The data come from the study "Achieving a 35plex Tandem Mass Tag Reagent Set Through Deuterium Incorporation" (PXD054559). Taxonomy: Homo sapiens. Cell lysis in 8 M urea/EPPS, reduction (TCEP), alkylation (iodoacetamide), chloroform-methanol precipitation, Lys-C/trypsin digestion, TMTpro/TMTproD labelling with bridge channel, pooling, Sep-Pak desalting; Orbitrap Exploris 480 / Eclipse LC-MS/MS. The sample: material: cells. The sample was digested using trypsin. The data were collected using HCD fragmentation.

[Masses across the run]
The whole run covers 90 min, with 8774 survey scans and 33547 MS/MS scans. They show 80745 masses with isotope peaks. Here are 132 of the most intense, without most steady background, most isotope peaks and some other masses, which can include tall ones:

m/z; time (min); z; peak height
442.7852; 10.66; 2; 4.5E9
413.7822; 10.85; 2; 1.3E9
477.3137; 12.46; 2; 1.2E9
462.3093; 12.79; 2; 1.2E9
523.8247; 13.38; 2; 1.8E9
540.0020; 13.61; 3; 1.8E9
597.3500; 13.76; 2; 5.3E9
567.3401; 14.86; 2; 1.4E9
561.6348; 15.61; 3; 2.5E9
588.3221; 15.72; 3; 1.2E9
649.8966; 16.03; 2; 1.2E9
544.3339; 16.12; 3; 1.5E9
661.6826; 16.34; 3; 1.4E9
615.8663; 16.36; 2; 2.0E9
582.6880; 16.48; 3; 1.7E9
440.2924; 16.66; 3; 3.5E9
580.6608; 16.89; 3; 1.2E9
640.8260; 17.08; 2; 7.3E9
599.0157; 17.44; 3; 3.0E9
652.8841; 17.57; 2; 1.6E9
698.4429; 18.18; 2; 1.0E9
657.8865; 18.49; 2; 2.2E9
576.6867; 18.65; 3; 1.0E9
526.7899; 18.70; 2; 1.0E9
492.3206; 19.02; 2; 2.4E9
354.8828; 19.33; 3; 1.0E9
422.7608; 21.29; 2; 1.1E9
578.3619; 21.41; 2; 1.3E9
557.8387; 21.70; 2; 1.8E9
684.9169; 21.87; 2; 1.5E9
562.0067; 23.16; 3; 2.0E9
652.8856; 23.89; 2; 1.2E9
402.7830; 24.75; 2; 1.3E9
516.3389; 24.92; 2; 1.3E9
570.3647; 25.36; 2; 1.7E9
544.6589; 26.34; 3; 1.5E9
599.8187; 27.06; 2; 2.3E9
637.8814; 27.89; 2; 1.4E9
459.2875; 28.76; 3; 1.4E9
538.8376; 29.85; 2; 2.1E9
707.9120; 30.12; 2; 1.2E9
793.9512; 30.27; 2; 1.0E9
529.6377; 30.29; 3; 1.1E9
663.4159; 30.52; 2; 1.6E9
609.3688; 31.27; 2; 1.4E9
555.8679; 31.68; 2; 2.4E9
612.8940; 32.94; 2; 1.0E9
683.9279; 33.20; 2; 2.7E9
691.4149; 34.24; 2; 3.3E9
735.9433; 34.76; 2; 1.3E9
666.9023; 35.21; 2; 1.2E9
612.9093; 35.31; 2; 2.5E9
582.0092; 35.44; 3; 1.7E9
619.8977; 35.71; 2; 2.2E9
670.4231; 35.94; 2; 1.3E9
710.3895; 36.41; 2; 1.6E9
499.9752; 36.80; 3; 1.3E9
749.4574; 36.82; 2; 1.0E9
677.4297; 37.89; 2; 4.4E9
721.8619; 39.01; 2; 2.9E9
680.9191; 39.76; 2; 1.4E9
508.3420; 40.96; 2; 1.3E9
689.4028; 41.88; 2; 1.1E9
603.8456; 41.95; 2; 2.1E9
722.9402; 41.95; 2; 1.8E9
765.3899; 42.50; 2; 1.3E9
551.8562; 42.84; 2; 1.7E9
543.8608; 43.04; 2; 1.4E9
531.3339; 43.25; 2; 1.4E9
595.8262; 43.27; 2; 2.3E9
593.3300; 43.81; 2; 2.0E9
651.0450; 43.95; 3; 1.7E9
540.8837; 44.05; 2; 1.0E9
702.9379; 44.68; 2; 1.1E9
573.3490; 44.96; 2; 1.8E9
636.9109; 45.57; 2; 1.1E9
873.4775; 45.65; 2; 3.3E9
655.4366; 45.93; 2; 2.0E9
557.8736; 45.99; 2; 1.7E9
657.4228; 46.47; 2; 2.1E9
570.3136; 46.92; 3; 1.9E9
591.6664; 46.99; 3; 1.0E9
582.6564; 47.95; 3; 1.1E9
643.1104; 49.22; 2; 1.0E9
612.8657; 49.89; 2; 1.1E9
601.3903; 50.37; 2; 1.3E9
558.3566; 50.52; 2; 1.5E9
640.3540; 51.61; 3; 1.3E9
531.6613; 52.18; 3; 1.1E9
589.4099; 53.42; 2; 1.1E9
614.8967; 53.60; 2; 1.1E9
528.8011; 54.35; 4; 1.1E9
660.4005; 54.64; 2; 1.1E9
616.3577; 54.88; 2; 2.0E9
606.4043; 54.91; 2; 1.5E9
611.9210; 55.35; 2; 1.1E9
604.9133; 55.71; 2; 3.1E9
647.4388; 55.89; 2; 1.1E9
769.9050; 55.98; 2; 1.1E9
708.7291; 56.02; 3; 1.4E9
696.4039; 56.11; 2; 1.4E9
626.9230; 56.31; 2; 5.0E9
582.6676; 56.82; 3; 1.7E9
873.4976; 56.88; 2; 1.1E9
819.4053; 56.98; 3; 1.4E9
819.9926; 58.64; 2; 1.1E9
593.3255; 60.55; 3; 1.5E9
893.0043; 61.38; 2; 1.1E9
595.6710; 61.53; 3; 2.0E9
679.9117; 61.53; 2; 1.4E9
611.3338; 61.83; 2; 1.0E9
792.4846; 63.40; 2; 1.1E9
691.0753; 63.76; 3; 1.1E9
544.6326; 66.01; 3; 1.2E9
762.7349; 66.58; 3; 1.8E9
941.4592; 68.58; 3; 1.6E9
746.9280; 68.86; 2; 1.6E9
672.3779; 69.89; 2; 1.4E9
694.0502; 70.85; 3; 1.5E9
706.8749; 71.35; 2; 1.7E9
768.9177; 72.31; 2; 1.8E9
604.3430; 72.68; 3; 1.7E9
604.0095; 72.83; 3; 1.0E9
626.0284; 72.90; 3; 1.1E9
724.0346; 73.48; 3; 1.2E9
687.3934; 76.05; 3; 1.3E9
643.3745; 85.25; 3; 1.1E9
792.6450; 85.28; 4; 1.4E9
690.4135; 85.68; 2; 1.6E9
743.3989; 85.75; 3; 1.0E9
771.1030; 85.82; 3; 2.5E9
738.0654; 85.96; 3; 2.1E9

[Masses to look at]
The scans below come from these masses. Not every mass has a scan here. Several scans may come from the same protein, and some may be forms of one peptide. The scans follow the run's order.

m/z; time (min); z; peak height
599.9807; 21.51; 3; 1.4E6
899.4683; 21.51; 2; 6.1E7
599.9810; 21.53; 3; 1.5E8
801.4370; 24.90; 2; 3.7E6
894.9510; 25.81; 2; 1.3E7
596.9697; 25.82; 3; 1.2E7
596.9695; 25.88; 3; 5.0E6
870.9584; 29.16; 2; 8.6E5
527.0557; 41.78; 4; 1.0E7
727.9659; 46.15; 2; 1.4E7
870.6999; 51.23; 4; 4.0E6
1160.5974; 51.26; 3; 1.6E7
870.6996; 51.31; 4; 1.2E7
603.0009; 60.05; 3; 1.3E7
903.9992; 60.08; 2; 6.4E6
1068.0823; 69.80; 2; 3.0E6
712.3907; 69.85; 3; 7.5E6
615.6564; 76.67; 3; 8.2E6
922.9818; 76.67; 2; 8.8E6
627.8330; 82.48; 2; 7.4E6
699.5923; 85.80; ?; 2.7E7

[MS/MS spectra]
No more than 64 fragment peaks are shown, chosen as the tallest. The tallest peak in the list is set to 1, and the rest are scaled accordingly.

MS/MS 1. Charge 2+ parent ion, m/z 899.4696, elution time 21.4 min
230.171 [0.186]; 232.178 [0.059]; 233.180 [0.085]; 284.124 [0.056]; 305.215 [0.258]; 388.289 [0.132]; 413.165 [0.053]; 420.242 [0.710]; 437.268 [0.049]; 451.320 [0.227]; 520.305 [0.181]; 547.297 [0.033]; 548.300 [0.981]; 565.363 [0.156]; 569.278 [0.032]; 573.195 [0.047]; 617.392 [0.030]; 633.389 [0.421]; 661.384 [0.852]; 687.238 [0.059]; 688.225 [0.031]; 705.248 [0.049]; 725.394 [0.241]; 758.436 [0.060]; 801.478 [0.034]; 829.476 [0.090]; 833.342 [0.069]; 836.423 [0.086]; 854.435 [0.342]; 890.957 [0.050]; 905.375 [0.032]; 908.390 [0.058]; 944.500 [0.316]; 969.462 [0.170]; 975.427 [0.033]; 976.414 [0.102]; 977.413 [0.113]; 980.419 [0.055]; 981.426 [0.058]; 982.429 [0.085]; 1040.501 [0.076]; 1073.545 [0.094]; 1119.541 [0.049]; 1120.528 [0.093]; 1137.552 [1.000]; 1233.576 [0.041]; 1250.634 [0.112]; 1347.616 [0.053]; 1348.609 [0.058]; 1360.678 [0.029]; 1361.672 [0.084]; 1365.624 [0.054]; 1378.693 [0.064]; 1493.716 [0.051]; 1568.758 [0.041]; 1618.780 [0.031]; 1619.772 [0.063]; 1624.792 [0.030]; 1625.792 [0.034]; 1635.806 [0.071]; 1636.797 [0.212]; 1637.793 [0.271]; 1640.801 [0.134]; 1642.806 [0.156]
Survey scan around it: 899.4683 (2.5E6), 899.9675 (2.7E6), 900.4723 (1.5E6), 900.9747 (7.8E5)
Peak identities: int. PAD at 284.12, tag ion at 305.22, int. PADE at 413.17, b1 at 420.24, y1 at 451.32, a2 at 520.31, b2 at 548.30, y2 at 565.36, y7++ at 569.28, int. PADEC[Carbamidomethyl] at 573.20, a3 at 633.39, b3 at 661.38, int. PADEC[Carbamidomethyl]N at 687.24, y3 at 725.39, b4 at 758.44, a5 at 801.48, b5 at 829.48, y4-H2O at 836.42, y4 at 854.44, precursor-NH3++ at 890.96, b6 at 944.50, y5 at 969.46, y6 at 1040.50, b7 at 1073.55, y7-H2O at 1119.54, y7-NH3 at 1120.53, y7 at 1137.55, b8 at 1233.58, y8 at 1250.63, b9 at 1347.62, b9 iso1 at 1348.61, y9-H2O at 1360.68, y9-NH3 at 1361.67, y9 at 1378.69
Peptide matches:
#1 [TMTpro]-DQLPADEC[Carbamidomethyl]NK[TMTpro], confident, 99%
From: Stress-70 protein, mitochondrial (HSPA9, P38646)

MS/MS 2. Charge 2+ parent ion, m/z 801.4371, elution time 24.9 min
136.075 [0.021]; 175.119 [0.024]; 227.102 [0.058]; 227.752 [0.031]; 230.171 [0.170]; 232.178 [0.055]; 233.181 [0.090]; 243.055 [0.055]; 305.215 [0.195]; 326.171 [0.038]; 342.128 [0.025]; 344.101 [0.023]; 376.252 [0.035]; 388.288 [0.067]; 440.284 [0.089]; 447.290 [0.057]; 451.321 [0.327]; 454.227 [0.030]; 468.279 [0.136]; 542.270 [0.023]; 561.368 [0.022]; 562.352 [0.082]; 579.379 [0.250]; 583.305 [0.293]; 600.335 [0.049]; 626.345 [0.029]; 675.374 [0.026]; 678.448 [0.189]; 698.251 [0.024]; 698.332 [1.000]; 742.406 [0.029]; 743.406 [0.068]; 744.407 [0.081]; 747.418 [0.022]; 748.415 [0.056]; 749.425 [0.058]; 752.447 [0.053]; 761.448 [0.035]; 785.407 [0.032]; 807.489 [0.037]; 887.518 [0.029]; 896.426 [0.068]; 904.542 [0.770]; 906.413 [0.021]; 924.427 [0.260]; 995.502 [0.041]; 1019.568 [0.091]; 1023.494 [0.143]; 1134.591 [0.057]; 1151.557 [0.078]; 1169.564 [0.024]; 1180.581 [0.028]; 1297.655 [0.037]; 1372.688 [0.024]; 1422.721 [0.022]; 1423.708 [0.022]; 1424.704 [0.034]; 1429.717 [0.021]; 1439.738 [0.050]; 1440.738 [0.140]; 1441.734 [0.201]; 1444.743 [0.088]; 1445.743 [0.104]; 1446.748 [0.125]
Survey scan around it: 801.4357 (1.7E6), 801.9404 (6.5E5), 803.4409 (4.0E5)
Peak identities: imm(Y) at 136.08, int. PE at 227.10, tag ion at 305.22, int. PEV at 326.17, int. DPE at 342.13, a1 at 440.28, y1 at 451.32, int. PEVQ at 454.23, b1 at 468.28, y2-H2O at 561.37, y2-NH3 at 562.35, y2 at 579.38, b2 at 583.31, y3 at 678.45, b3 at 698.33, y4 at 807.49, y5-NH3 at 887.52, a5 at 896.43, y5 at 904.54, b5-H2O at 906.41, b5 at 924.43, a6 at 995.50, y6 at 1019.57, b6 at 1023.49, y7 at 1134.59, b7 at 1151.56
Peptide matches:
#1 [TMTpro]-YDDPEVQK[TMTpro], confident, 99%
From: Stress-70 protein, mitochondrial (HSPA9, P38646)

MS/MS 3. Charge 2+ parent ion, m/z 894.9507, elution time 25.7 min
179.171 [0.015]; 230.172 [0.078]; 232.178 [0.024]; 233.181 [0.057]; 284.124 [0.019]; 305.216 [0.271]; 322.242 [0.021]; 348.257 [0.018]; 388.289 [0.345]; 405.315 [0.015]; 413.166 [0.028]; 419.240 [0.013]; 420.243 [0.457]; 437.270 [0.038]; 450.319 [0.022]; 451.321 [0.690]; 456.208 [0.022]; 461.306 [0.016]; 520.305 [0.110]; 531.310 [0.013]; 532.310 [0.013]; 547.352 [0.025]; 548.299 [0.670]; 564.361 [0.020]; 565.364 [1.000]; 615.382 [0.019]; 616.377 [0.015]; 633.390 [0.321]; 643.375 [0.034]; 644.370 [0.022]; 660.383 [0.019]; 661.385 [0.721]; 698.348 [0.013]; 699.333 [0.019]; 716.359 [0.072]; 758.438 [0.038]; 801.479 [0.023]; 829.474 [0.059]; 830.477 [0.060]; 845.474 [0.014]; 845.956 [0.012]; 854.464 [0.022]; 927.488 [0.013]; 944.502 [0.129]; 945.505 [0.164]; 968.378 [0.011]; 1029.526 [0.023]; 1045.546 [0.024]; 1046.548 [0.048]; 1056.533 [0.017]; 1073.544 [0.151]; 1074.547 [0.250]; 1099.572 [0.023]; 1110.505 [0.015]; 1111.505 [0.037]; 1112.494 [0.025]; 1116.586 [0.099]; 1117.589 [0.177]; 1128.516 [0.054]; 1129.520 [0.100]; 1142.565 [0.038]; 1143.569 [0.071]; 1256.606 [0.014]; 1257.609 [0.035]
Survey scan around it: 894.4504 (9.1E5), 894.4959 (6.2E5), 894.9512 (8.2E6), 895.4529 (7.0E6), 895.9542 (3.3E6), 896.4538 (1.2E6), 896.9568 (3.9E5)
Against scan 1, this peptide measures about 9.04 Da lighter. The peaks in common include that scan's b2, b3, b4, b5, b6, b7, y1 and y2. Shifted by that mass: that scan's y3 to 716.36, y7 to 1128.52.
Peak identities: int. PAD at 284.12, tag ion at 305.22, int. PADE at 413.17, b1 at 420.24, y1 at 451.32, a2 at 520.31, y2-H2O at 547.35, b2 at 548.30, y2 at 565.36, a3 at 633.39, b3-H2O at 643.38, b3 at 661.39, y3-H2O at 698.35, y3-NH3 at 699.33, y3 at 716.36, b4 at 758.44, a5 at 801.48, b5 at 829.47, b5 iso1 at 830.48, b6 at 944.50, a7 at 1045.55, b7 at 1073.54, y7-H2O at 1110.51, y7 at 1128.52
Peptide matches:
#1 [TMTpro]-DQLPADEC[Trioxidation]NK[TMTpro], fairly confident, 90%
From: Stress-70 protein, mitochondrial (HSPA9, P38646)

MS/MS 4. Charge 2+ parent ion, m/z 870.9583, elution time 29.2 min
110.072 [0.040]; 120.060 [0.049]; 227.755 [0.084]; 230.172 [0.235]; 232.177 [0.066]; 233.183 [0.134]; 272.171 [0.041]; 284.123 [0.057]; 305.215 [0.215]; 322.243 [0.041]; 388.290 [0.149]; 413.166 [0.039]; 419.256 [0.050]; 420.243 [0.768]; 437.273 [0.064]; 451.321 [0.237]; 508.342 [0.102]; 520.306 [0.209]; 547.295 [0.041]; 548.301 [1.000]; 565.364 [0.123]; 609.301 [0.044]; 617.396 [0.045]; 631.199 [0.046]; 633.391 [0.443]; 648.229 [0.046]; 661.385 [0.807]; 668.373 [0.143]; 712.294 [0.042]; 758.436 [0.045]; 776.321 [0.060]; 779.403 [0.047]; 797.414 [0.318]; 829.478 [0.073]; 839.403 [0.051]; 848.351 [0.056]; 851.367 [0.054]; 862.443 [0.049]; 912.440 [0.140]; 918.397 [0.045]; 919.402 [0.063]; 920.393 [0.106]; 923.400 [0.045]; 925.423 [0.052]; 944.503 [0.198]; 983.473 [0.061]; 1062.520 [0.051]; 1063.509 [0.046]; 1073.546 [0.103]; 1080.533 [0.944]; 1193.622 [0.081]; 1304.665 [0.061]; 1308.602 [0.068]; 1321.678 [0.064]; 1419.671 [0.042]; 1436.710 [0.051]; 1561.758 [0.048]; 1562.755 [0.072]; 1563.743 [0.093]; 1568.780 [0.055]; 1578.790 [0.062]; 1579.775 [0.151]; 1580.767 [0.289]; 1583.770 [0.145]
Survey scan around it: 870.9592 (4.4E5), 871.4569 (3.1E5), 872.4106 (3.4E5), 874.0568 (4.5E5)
Against scan 1, this peptide measures about 57.02 Da lighter. The peaks in common include that scan's b2, b3, b4, b5, b6, b7, y1 and y2. Moved by the same mass: scan 1's y3 to 668.37, y4 to 797.41, y5 to 912.44, y6 to 983.47, y7 to 1080.53.
Peak identities: int. PAD at 284.12, tag ion at 305.22, int. PADE at 413.17, b1 at 420.24, y1 at 451.32, a2 at 520.31, b2 at 548.30, y2 at 565.36, a3 at 633.39, b3 at 661.39, y3 at 668.37, b4 at 758.44, y4-H2O at 779.40, y4 at 797.41, b5 at 829.48, precursor-NH3++ at 862.44, y5 at 912.44, b6 at 944.50, y6 at 983.47, y7-H2O at 1062.52, y7-NH3 at 1063.51, b7 at 1073.55, y7 at 1080.53, y8 at 1193.62, y9 at 1321.68
Peptide matches:
#1 [TMTpro]-DQLPADECNK[TMTpro], confident, 99%
From: Stress-70 protein, mitochondrial (HSPA9, P38646)

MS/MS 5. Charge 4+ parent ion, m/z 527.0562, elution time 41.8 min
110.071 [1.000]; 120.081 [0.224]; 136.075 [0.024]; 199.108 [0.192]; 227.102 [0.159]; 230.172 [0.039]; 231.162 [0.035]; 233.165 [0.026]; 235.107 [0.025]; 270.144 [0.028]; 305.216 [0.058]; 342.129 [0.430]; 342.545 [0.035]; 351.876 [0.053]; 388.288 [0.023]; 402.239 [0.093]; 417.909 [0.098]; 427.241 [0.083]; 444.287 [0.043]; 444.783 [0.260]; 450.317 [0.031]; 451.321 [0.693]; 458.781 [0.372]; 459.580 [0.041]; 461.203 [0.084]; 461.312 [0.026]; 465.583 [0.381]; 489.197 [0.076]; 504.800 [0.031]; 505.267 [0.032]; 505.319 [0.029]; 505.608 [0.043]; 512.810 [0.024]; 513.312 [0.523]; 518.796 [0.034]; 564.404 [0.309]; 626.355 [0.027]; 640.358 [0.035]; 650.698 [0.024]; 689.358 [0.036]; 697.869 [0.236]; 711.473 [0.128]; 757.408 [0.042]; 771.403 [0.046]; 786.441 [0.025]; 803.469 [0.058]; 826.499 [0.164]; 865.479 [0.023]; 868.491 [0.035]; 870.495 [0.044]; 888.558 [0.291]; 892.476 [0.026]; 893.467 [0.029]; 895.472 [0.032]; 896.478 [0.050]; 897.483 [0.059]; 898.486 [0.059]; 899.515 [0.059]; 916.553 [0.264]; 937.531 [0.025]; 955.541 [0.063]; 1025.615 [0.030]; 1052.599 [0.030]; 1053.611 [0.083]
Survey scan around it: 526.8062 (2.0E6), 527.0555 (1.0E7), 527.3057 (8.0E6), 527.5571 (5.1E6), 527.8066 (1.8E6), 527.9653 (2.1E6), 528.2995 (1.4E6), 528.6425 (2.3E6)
Peak identities: imm(H) at 110.07, imm(F) at 120.08, int. PT at 199.11, int. PE at 227.10, b1++ at 231.16, tag ion at 305.22, int. PED at 342.13, b7+++ at 351.88, b5++ at 402.24, b9+++ at 427.24, y1 at 451.32, b6++ at 458.78, b1 at 461.31, b10+++ at 465.58, int. PEDF at 489.20, b7-NH3++ at 518.80, y2 at 564.40, b9++ at 640.36, b10-NH3++ at 689.36, b10++ at 697.87, y3 at 711.47, b11++ at 771.40, b5-NH3 at 786.44, b5 at 803.47, y4 at 826.50, a6 at 888.56, b6 at 916.55, y5-H2O at 937.53, y5 at 955.54, a7 at 1025.62, y6 at 1052.60, b7 at 1053.61
Peptide matches:
#1 [TMTpro]-RPTSGLHPEDFIK[TMTpro], confident, 99%
From: Breast cancer type 1 susceptibility protein (BRCA1, P38398)

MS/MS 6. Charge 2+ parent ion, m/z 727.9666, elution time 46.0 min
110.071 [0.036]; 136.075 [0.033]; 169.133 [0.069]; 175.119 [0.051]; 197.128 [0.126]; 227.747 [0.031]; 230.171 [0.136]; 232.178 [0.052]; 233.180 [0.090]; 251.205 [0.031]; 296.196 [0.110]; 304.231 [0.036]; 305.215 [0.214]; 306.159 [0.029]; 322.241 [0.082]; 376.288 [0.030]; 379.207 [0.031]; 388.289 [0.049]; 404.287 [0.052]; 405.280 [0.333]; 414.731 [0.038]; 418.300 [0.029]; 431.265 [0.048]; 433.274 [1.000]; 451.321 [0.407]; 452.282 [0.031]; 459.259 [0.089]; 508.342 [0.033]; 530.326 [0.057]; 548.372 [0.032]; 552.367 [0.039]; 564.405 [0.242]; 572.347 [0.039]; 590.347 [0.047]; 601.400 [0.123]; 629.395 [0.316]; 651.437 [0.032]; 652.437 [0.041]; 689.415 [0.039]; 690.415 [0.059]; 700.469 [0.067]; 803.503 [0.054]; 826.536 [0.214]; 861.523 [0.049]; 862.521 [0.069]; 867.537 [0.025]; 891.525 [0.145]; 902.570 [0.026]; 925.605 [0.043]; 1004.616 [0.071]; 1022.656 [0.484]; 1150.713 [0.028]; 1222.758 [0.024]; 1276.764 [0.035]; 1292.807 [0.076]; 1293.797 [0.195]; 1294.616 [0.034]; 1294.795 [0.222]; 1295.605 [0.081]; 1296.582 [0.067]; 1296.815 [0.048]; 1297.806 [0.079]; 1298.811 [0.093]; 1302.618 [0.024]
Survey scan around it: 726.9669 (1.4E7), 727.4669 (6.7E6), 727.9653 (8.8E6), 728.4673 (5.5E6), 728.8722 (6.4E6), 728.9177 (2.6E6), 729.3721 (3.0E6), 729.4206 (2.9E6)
Peak identities: imm(Y) at 136.08, int. PV-CO at 169.13, int. PV at 197.13, int. PVV at 296.20, tag ion at 305.22, a1 at 405.28, b1 at 433.27, y1 at 451.32, int. PVVY at 459.26, b2 at 530.33, y2 at 564.41, int. PVVYL at 572.35, a3 at 601.40, b3 at 629.40, y4 at 826.54, b5 at 891.53, y5 at 925.61, b6 at 1004.62, y6 at 1022.66
Peptide matches:
#1 [TMTpro]-QPVVYLK[TMTpro], fairly confident, 90%
From: General transcription factor IIF subunit 2 (GTF2F2, P13984)

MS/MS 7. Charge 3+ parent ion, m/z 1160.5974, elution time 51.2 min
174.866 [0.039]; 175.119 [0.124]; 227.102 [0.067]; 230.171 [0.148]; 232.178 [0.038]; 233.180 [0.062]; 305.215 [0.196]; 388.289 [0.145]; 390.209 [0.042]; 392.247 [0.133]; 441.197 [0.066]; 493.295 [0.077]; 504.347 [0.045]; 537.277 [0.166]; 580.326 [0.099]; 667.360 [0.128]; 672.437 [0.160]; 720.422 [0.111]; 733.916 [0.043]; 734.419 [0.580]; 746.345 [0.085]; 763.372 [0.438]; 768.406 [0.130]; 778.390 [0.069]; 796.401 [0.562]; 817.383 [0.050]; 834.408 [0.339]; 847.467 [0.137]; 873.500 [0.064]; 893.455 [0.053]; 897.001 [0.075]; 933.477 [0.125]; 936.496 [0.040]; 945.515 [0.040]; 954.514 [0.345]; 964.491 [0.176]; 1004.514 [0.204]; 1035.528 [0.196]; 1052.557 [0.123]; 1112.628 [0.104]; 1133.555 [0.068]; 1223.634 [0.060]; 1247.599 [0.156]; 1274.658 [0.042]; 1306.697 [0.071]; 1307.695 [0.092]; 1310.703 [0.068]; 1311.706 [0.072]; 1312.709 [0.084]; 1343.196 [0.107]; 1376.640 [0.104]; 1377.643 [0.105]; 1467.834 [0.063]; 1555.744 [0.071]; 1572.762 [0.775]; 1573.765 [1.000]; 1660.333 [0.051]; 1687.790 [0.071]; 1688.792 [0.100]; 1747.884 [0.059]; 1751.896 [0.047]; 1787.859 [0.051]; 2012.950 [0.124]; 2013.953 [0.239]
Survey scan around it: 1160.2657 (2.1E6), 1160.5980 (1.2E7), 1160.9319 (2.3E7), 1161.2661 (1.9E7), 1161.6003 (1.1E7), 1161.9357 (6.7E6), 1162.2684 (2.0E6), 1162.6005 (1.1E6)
Peak identities: y1 at 175.12, int. EP at 227.10, tag ion at 305.22, y3 at 390.21, b1 at 392.25, int. PEVD at 441.20, b2 at 493.30, int. AK[TMTpro] at 504.35, y4 at 537.28, b3 at 580.33, b4 at 667.36, int. PAAK[TMTpro] at 672.44, b9++ at 734.42, y6-NH3 at 746.35, y6 at 763.37, a5 at 768.41, b5-H2O at 778.39, b5 at 796.40, y7-NH3 at 817.38, y7 at 834.41, b11++ at 847.47, b6 at 893.46, b12++ at 897.00, y8 at 933.48, a7 at 936.50, b13-H2O++ at 945.52, b13++ at 954.51, b7 at 964.49, y9 at 1004.51, b8 at 1035.53, y10 at 1133.56, y11 at 1247.60, y12 at 1376.64, y12 iso1 at 1377.64, b9 at 1467.83, y14-NH3 at 1555.74, y14 at 1572.76, y14 iso1 at 1573.77, y15 at 1687.79, y15 iso1 at 1688.79, y18 at 2012.95, y18 iso1 at 2013.95
Peptide matches:
#1 [TMTpro]-STSSEPAAK[TMTpro]PEVDPVENEAVAPEFTNR, confident, 99%
From: Large ribosomal subunit protein uL18m (MRPL18, Q9H0U6)

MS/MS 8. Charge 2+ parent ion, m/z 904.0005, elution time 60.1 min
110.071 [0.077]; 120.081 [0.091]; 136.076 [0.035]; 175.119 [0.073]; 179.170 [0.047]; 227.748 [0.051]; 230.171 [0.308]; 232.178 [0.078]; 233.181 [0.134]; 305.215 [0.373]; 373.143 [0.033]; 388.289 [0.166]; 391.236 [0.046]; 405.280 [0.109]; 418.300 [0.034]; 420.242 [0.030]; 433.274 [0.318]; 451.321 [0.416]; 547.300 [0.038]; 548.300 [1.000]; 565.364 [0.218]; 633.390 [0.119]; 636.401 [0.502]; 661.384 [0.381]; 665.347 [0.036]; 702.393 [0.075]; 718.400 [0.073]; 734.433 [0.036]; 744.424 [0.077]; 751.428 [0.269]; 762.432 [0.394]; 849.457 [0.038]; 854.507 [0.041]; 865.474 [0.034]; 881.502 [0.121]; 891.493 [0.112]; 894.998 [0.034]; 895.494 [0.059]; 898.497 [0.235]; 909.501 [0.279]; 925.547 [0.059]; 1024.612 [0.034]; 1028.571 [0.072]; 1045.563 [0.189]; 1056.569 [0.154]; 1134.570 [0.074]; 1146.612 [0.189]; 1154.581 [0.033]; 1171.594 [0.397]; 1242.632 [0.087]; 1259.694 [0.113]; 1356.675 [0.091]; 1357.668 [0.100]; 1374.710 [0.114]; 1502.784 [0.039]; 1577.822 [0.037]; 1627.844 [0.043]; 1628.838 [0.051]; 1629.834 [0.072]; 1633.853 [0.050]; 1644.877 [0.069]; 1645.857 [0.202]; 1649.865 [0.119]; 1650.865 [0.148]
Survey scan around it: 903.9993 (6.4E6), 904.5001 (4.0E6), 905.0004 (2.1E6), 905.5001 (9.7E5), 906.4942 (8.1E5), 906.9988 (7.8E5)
Peak identities: imm(F) at 120.08, tag ion at 305.22, a1 at 405.28, b1 at 433.27, y1 at 451.32, b2 at 548.30, y2 at 565.36, a3 at 633.39, y3 at 636.40, b3 at 661.38, a4 at 734.43, b4-H2O at 744.42, y4 at 751.43, b4 at 762.43, a5 at 881.50, b5-H2O at 891.49, precursor-H2O++ at 895.00, precursor-H2O++ iso1 at 895.49, y5 at 898.50, b5 at 909.50, a6 at 1028.57, y6 at 1045.56, b6 at 1056.57, y7 at 1146.61, b7 at 1171.59, b8 at 1242.63, y8 at 1259.69, b9 at 1356.68, b9 iso1 at 1357.67
Peptide matches:
#1 [TMTpro]-QDITFFDANK[TMTpro], confident, 99%
From: Mitochondrial potassium channel ATP-binding subunit (ABCB8, Q9NUT2)

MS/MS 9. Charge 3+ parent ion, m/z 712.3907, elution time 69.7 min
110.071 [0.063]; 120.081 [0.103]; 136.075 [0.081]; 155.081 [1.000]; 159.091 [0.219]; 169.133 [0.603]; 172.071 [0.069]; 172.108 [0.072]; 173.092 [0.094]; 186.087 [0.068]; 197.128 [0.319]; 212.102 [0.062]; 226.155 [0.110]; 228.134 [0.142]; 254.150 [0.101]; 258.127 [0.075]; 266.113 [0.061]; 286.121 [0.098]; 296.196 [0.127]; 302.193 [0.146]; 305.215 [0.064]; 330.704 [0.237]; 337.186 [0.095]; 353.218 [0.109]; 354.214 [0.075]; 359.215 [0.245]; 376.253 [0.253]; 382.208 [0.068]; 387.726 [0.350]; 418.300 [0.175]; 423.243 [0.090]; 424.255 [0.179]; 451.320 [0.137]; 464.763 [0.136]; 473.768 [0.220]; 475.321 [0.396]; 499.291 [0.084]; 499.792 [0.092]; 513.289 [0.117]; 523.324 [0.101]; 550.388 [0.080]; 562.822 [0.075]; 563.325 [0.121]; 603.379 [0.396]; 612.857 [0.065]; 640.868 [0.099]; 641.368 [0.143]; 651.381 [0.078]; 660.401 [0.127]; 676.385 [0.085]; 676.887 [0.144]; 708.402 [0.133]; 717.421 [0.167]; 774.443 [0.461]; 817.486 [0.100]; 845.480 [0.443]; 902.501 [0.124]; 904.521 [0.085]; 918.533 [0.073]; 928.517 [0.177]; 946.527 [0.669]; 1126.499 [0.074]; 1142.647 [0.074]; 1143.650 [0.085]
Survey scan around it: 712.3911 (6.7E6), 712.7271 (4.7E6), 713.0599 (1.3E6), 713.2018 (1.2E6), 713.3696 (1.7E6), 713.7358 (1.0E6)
Peak identities: imm(H) at 110.07, imm(F) at 120.08, tag ion at 305.22, y3++ at 359.22, b1 at 376.25, y4++ at 423.24, y1 at 451.32, y5-H2O++ at 464.76, y5++ at 473.77, b2 at 523.32, y3 at 717.42, y4 at 845.48, y5-H2O at 928.52, y5 at 946.53
Peptide matches:
#1 [TMTpro]-AFSQHSNLTQHQ[Deamidated]K[TMTpro], fairly confident, 95%
From: Zinc finger protein 184 (ZNF184, Q99676)

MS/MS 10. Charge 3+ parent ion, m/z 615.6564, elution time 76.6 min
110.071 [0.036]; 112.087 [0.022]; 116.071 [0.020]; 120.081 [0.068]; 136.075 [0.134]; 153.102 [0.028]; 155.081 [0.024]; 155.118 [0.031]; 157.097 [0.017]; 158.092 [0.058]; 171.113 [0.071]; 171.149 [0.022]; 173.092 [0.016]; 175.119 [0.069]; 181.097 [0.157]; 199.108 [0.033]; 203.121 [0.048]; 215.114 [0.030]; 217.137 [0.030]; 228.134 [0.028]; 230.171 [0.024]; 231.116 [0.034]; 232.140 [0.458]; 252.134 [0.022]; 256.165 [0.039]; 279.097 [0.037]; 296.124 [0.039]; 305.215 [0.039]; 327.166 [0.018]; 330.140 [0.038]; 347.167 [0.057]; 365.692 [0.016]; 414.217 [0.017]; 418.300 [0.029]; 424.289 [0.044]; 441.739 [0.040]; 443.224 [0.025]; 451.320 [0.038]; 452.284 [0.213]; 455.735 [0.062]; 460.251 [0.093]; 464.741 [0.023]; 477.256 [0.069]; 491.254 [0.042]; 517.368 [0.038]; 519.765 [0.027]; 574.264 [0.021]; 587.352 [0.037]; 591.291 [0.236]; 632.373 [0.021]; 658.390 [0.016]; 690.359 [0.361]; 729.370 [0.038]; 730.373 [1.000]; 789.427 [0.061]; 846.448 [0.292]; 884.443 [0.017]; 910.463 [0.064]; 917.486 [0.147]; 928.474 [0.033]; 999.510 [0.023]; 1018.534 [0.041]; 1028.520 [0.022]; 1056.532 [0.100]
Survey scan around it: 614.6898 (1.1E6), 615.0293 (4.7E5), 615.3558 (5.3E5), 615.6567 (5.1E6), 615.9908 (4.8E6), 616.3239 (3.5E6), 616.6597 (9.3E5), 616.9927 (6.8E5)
Peak identities: imm(R-NH3) at 112.09, imm(F) at 120.08, imm(Y) at 136.08, int. TA-H2O at 155.08, int. GV at 157.10, y1-NH3 at 158.09, int. PT-CO at 171.11, int. TA at 173.09, y1 at 175.12, int. PT-H2O at 181.10, int. PT at 199.11, int. VM-CO at 203.12, y2-NH3 at 215.11, int. AGV at 228.13, int. VM at 231.12, y2 at 232.14, int. GVV at 256.17, int. YD at 279.10, tag ion at 305.22, int. PTAG at 327.17, y3-NH3 at 330.14, y3 at 347.17, a1 at 424.29, y4-NH3 at 443.22, b1 at 452.28, y4 at 460.25, y5-NH3 at 574.26, a2 at 587.35, y5 at 591.29, y6 at 690.36, b3 at 730.37, y7 at 789.43, y8 at 846.45, b5-H2O at 910.46, y9 at 917.49, b5 at 928.47, b6 at 999.51, y10 at 1018.53, b7 at 1056.53
Peptide matches:
#1 [TMTpro]-FYDPTAGVVMLDGR, confident, 99%
From: Mitochondrial potassium channel ATP-binding subunit (ABCB8, Q9NUT2)

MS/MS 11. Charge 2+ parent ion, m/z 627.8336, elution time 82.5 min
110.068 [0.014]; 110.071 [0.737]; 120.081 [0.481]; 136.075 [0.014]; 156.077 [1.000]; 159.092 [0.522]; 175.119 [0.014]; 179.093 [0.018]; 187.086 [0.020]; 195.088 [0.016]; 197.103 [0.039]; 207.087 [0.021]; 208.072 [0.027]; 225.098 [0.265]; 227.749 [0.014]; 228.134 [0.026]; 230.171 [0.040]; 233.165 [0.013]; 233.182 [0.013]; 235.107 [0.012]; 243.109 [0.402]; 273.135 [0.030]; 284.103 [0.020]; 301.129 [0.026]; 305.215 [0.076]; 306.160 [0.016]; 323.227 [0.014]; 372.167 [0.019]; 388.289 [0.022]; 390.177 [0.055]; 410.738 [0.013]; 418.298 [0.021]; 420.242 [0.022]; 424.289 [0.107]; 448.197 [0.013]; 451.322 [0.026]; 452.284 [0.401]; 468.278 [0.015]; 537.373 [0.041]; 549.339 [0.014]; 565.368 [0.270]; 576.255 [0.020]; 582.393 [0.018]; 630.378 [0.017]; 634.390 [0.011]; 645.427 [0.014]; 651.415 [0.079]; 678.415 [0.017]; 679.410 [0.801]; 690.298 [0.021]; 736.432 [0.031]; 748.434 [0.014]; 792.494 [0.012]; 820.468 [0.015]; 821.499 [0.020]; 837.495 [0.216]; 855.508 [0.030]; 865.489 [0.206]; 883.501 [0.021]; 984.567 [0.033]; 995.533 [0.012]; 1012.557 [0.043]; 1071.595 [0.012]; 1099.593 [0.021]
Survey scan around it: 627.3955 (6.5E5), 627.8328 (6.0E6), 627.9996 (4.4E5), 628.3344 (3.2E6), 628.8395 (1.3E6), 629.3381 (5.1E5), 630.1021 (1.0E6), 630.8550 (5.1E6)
Peak identities: imm(H) at 110.07, imm(F) at 120.08, y1 at 156.08, imm(W) at 159.09, y2-H2O at 225.10, int. IN at 228.13, int. FS at 235.11, y2 at 243.11, int. NW-CO at 273.14, int. NW at 301.13, tag ion at 305.22, y3-H2O at 372.17, y3 at 390.18, a1 at 424.29, int. NWF at 448.20, b1 at 452.28, a2 at 537.37, b2 at 565.37, y4 at 576.26, a3 at 651.42, b3 at 679.41, y5 at 690.30, a4 at 837.50, b4 at 865.49, a5 at 984.57, b5-NH3 at 995.53, b5 at 1012.56, a6 at 1071.60, b6 at 1099.59
Peptide matches:
#1 [TMTpro]-FINWFSH, confident, 99%
From: Nuclear cap-binding protein subunit 1 (NCBP1, Q09161)

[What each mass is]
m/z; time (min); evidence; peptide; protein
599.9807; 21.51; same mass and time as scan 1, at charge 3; [TMTpro]-DQLPADEC[Carbamidomethyl]NK[TMTpro]; HSPA9
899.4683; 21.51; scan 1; [TMTpro]-DQLPADEC[Carbamidomethyl]NK[TMTpro]; HSPA9
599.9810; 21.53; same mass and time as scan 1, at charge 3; [TMTpro]-DQLPADEC[Carbamidomethyl]NK[TMTpro]; HSPA9
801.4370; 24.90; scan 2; [TMTpro]-YDDPEVQK[TMTpro]; HSPA9
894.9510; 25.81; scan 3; [TMTpro]-DQLPADEC[Trioxidation]NK[TMTpro]; HSPA9
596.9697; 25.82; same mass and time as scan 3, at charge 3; [TMTpro]-DQLPADEC[Trioxidation]NK[TMTpro]; HSPA9
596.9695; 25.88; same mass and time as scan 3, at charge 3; [TMTpro]-DQLPADEC[Trioxidation]NK[TMTpro]; HSPA9
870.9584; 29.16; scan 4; [TMTpro]-DQLPADECNK[TMTpro]; HSPA9
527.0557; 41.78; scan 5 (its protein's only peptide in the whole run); [TMTpro]-RPTSGLHPEDFIK[TMTpro]; BRCA1 (rests on one peptide)
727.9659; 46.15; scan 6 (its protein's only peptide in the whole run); [TMTpro]-QPVVYLK[TMTpro]; GTF2F2 (rests on one peptide)
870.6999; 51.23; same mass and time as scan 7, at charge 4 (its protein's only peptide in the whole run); [TMTpro]-STSSEPAAK[TMTpro]PEVDPVENEAVAPEFTNR; MRPL18 (rests on one peptide)
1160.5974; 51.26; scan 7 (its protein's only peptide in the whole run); [TMTpro]-STSSEPAAK[TMTpro]PEVDPVENEAVAPEFTNR; MRPL18 (rests on one peptide)
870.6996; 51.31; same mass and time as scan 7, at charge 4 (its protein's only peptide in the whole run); [TMTpro]-STSSEPAAK[TMTpro]PEVDPVENEAVAPEFTNR; MRPL18 (rests on one peptide)
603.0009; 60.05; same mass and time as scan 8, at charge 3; [TMTpro]-QDITFFDANK[TMTpro]; ABCB8
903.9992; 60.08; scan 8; [TMTpro]-QDITFFDANK[TMTpro]; ABCB8
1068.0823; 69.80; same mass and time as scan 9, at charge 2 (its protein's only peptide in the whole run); [TMTpro]-AFSQHSNLTQHQ[Deamidated]K[TMTpro]; ZNF184 (rests on one peptide)
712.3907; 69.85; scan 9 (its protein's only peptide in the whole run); [TMTpro]-AFSQHSNLTQHQ[Deamidated]K[TMTpro]; ZNF184 (rests on one peptide)
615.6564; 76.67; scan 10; [TMTpro]-FYDPTAGVVMLDGR; ABCB8
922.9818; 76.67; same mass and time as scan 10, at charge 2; [TMTpro]-FYDPTAGVVMLDGR; ABCB8
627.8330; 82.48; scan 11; [TMTpro]-FINWFSH; NCBP1
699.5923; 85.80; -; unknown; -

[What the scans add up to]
- Scans 1, 2, 3 and 4: 2 peptides of Stress-70 protein, mitochondrial (HSPA9, P38646). These scans cover residues 128-135 and 601-610 of its 679 residues.
- Scans 8 and 10: 2 peptides of Mitochondrial potassium channel ATP-binding subunit (ABCB8, Q9NUT2). These scans cover residues 238-247 and 523-536 of its 735 residues.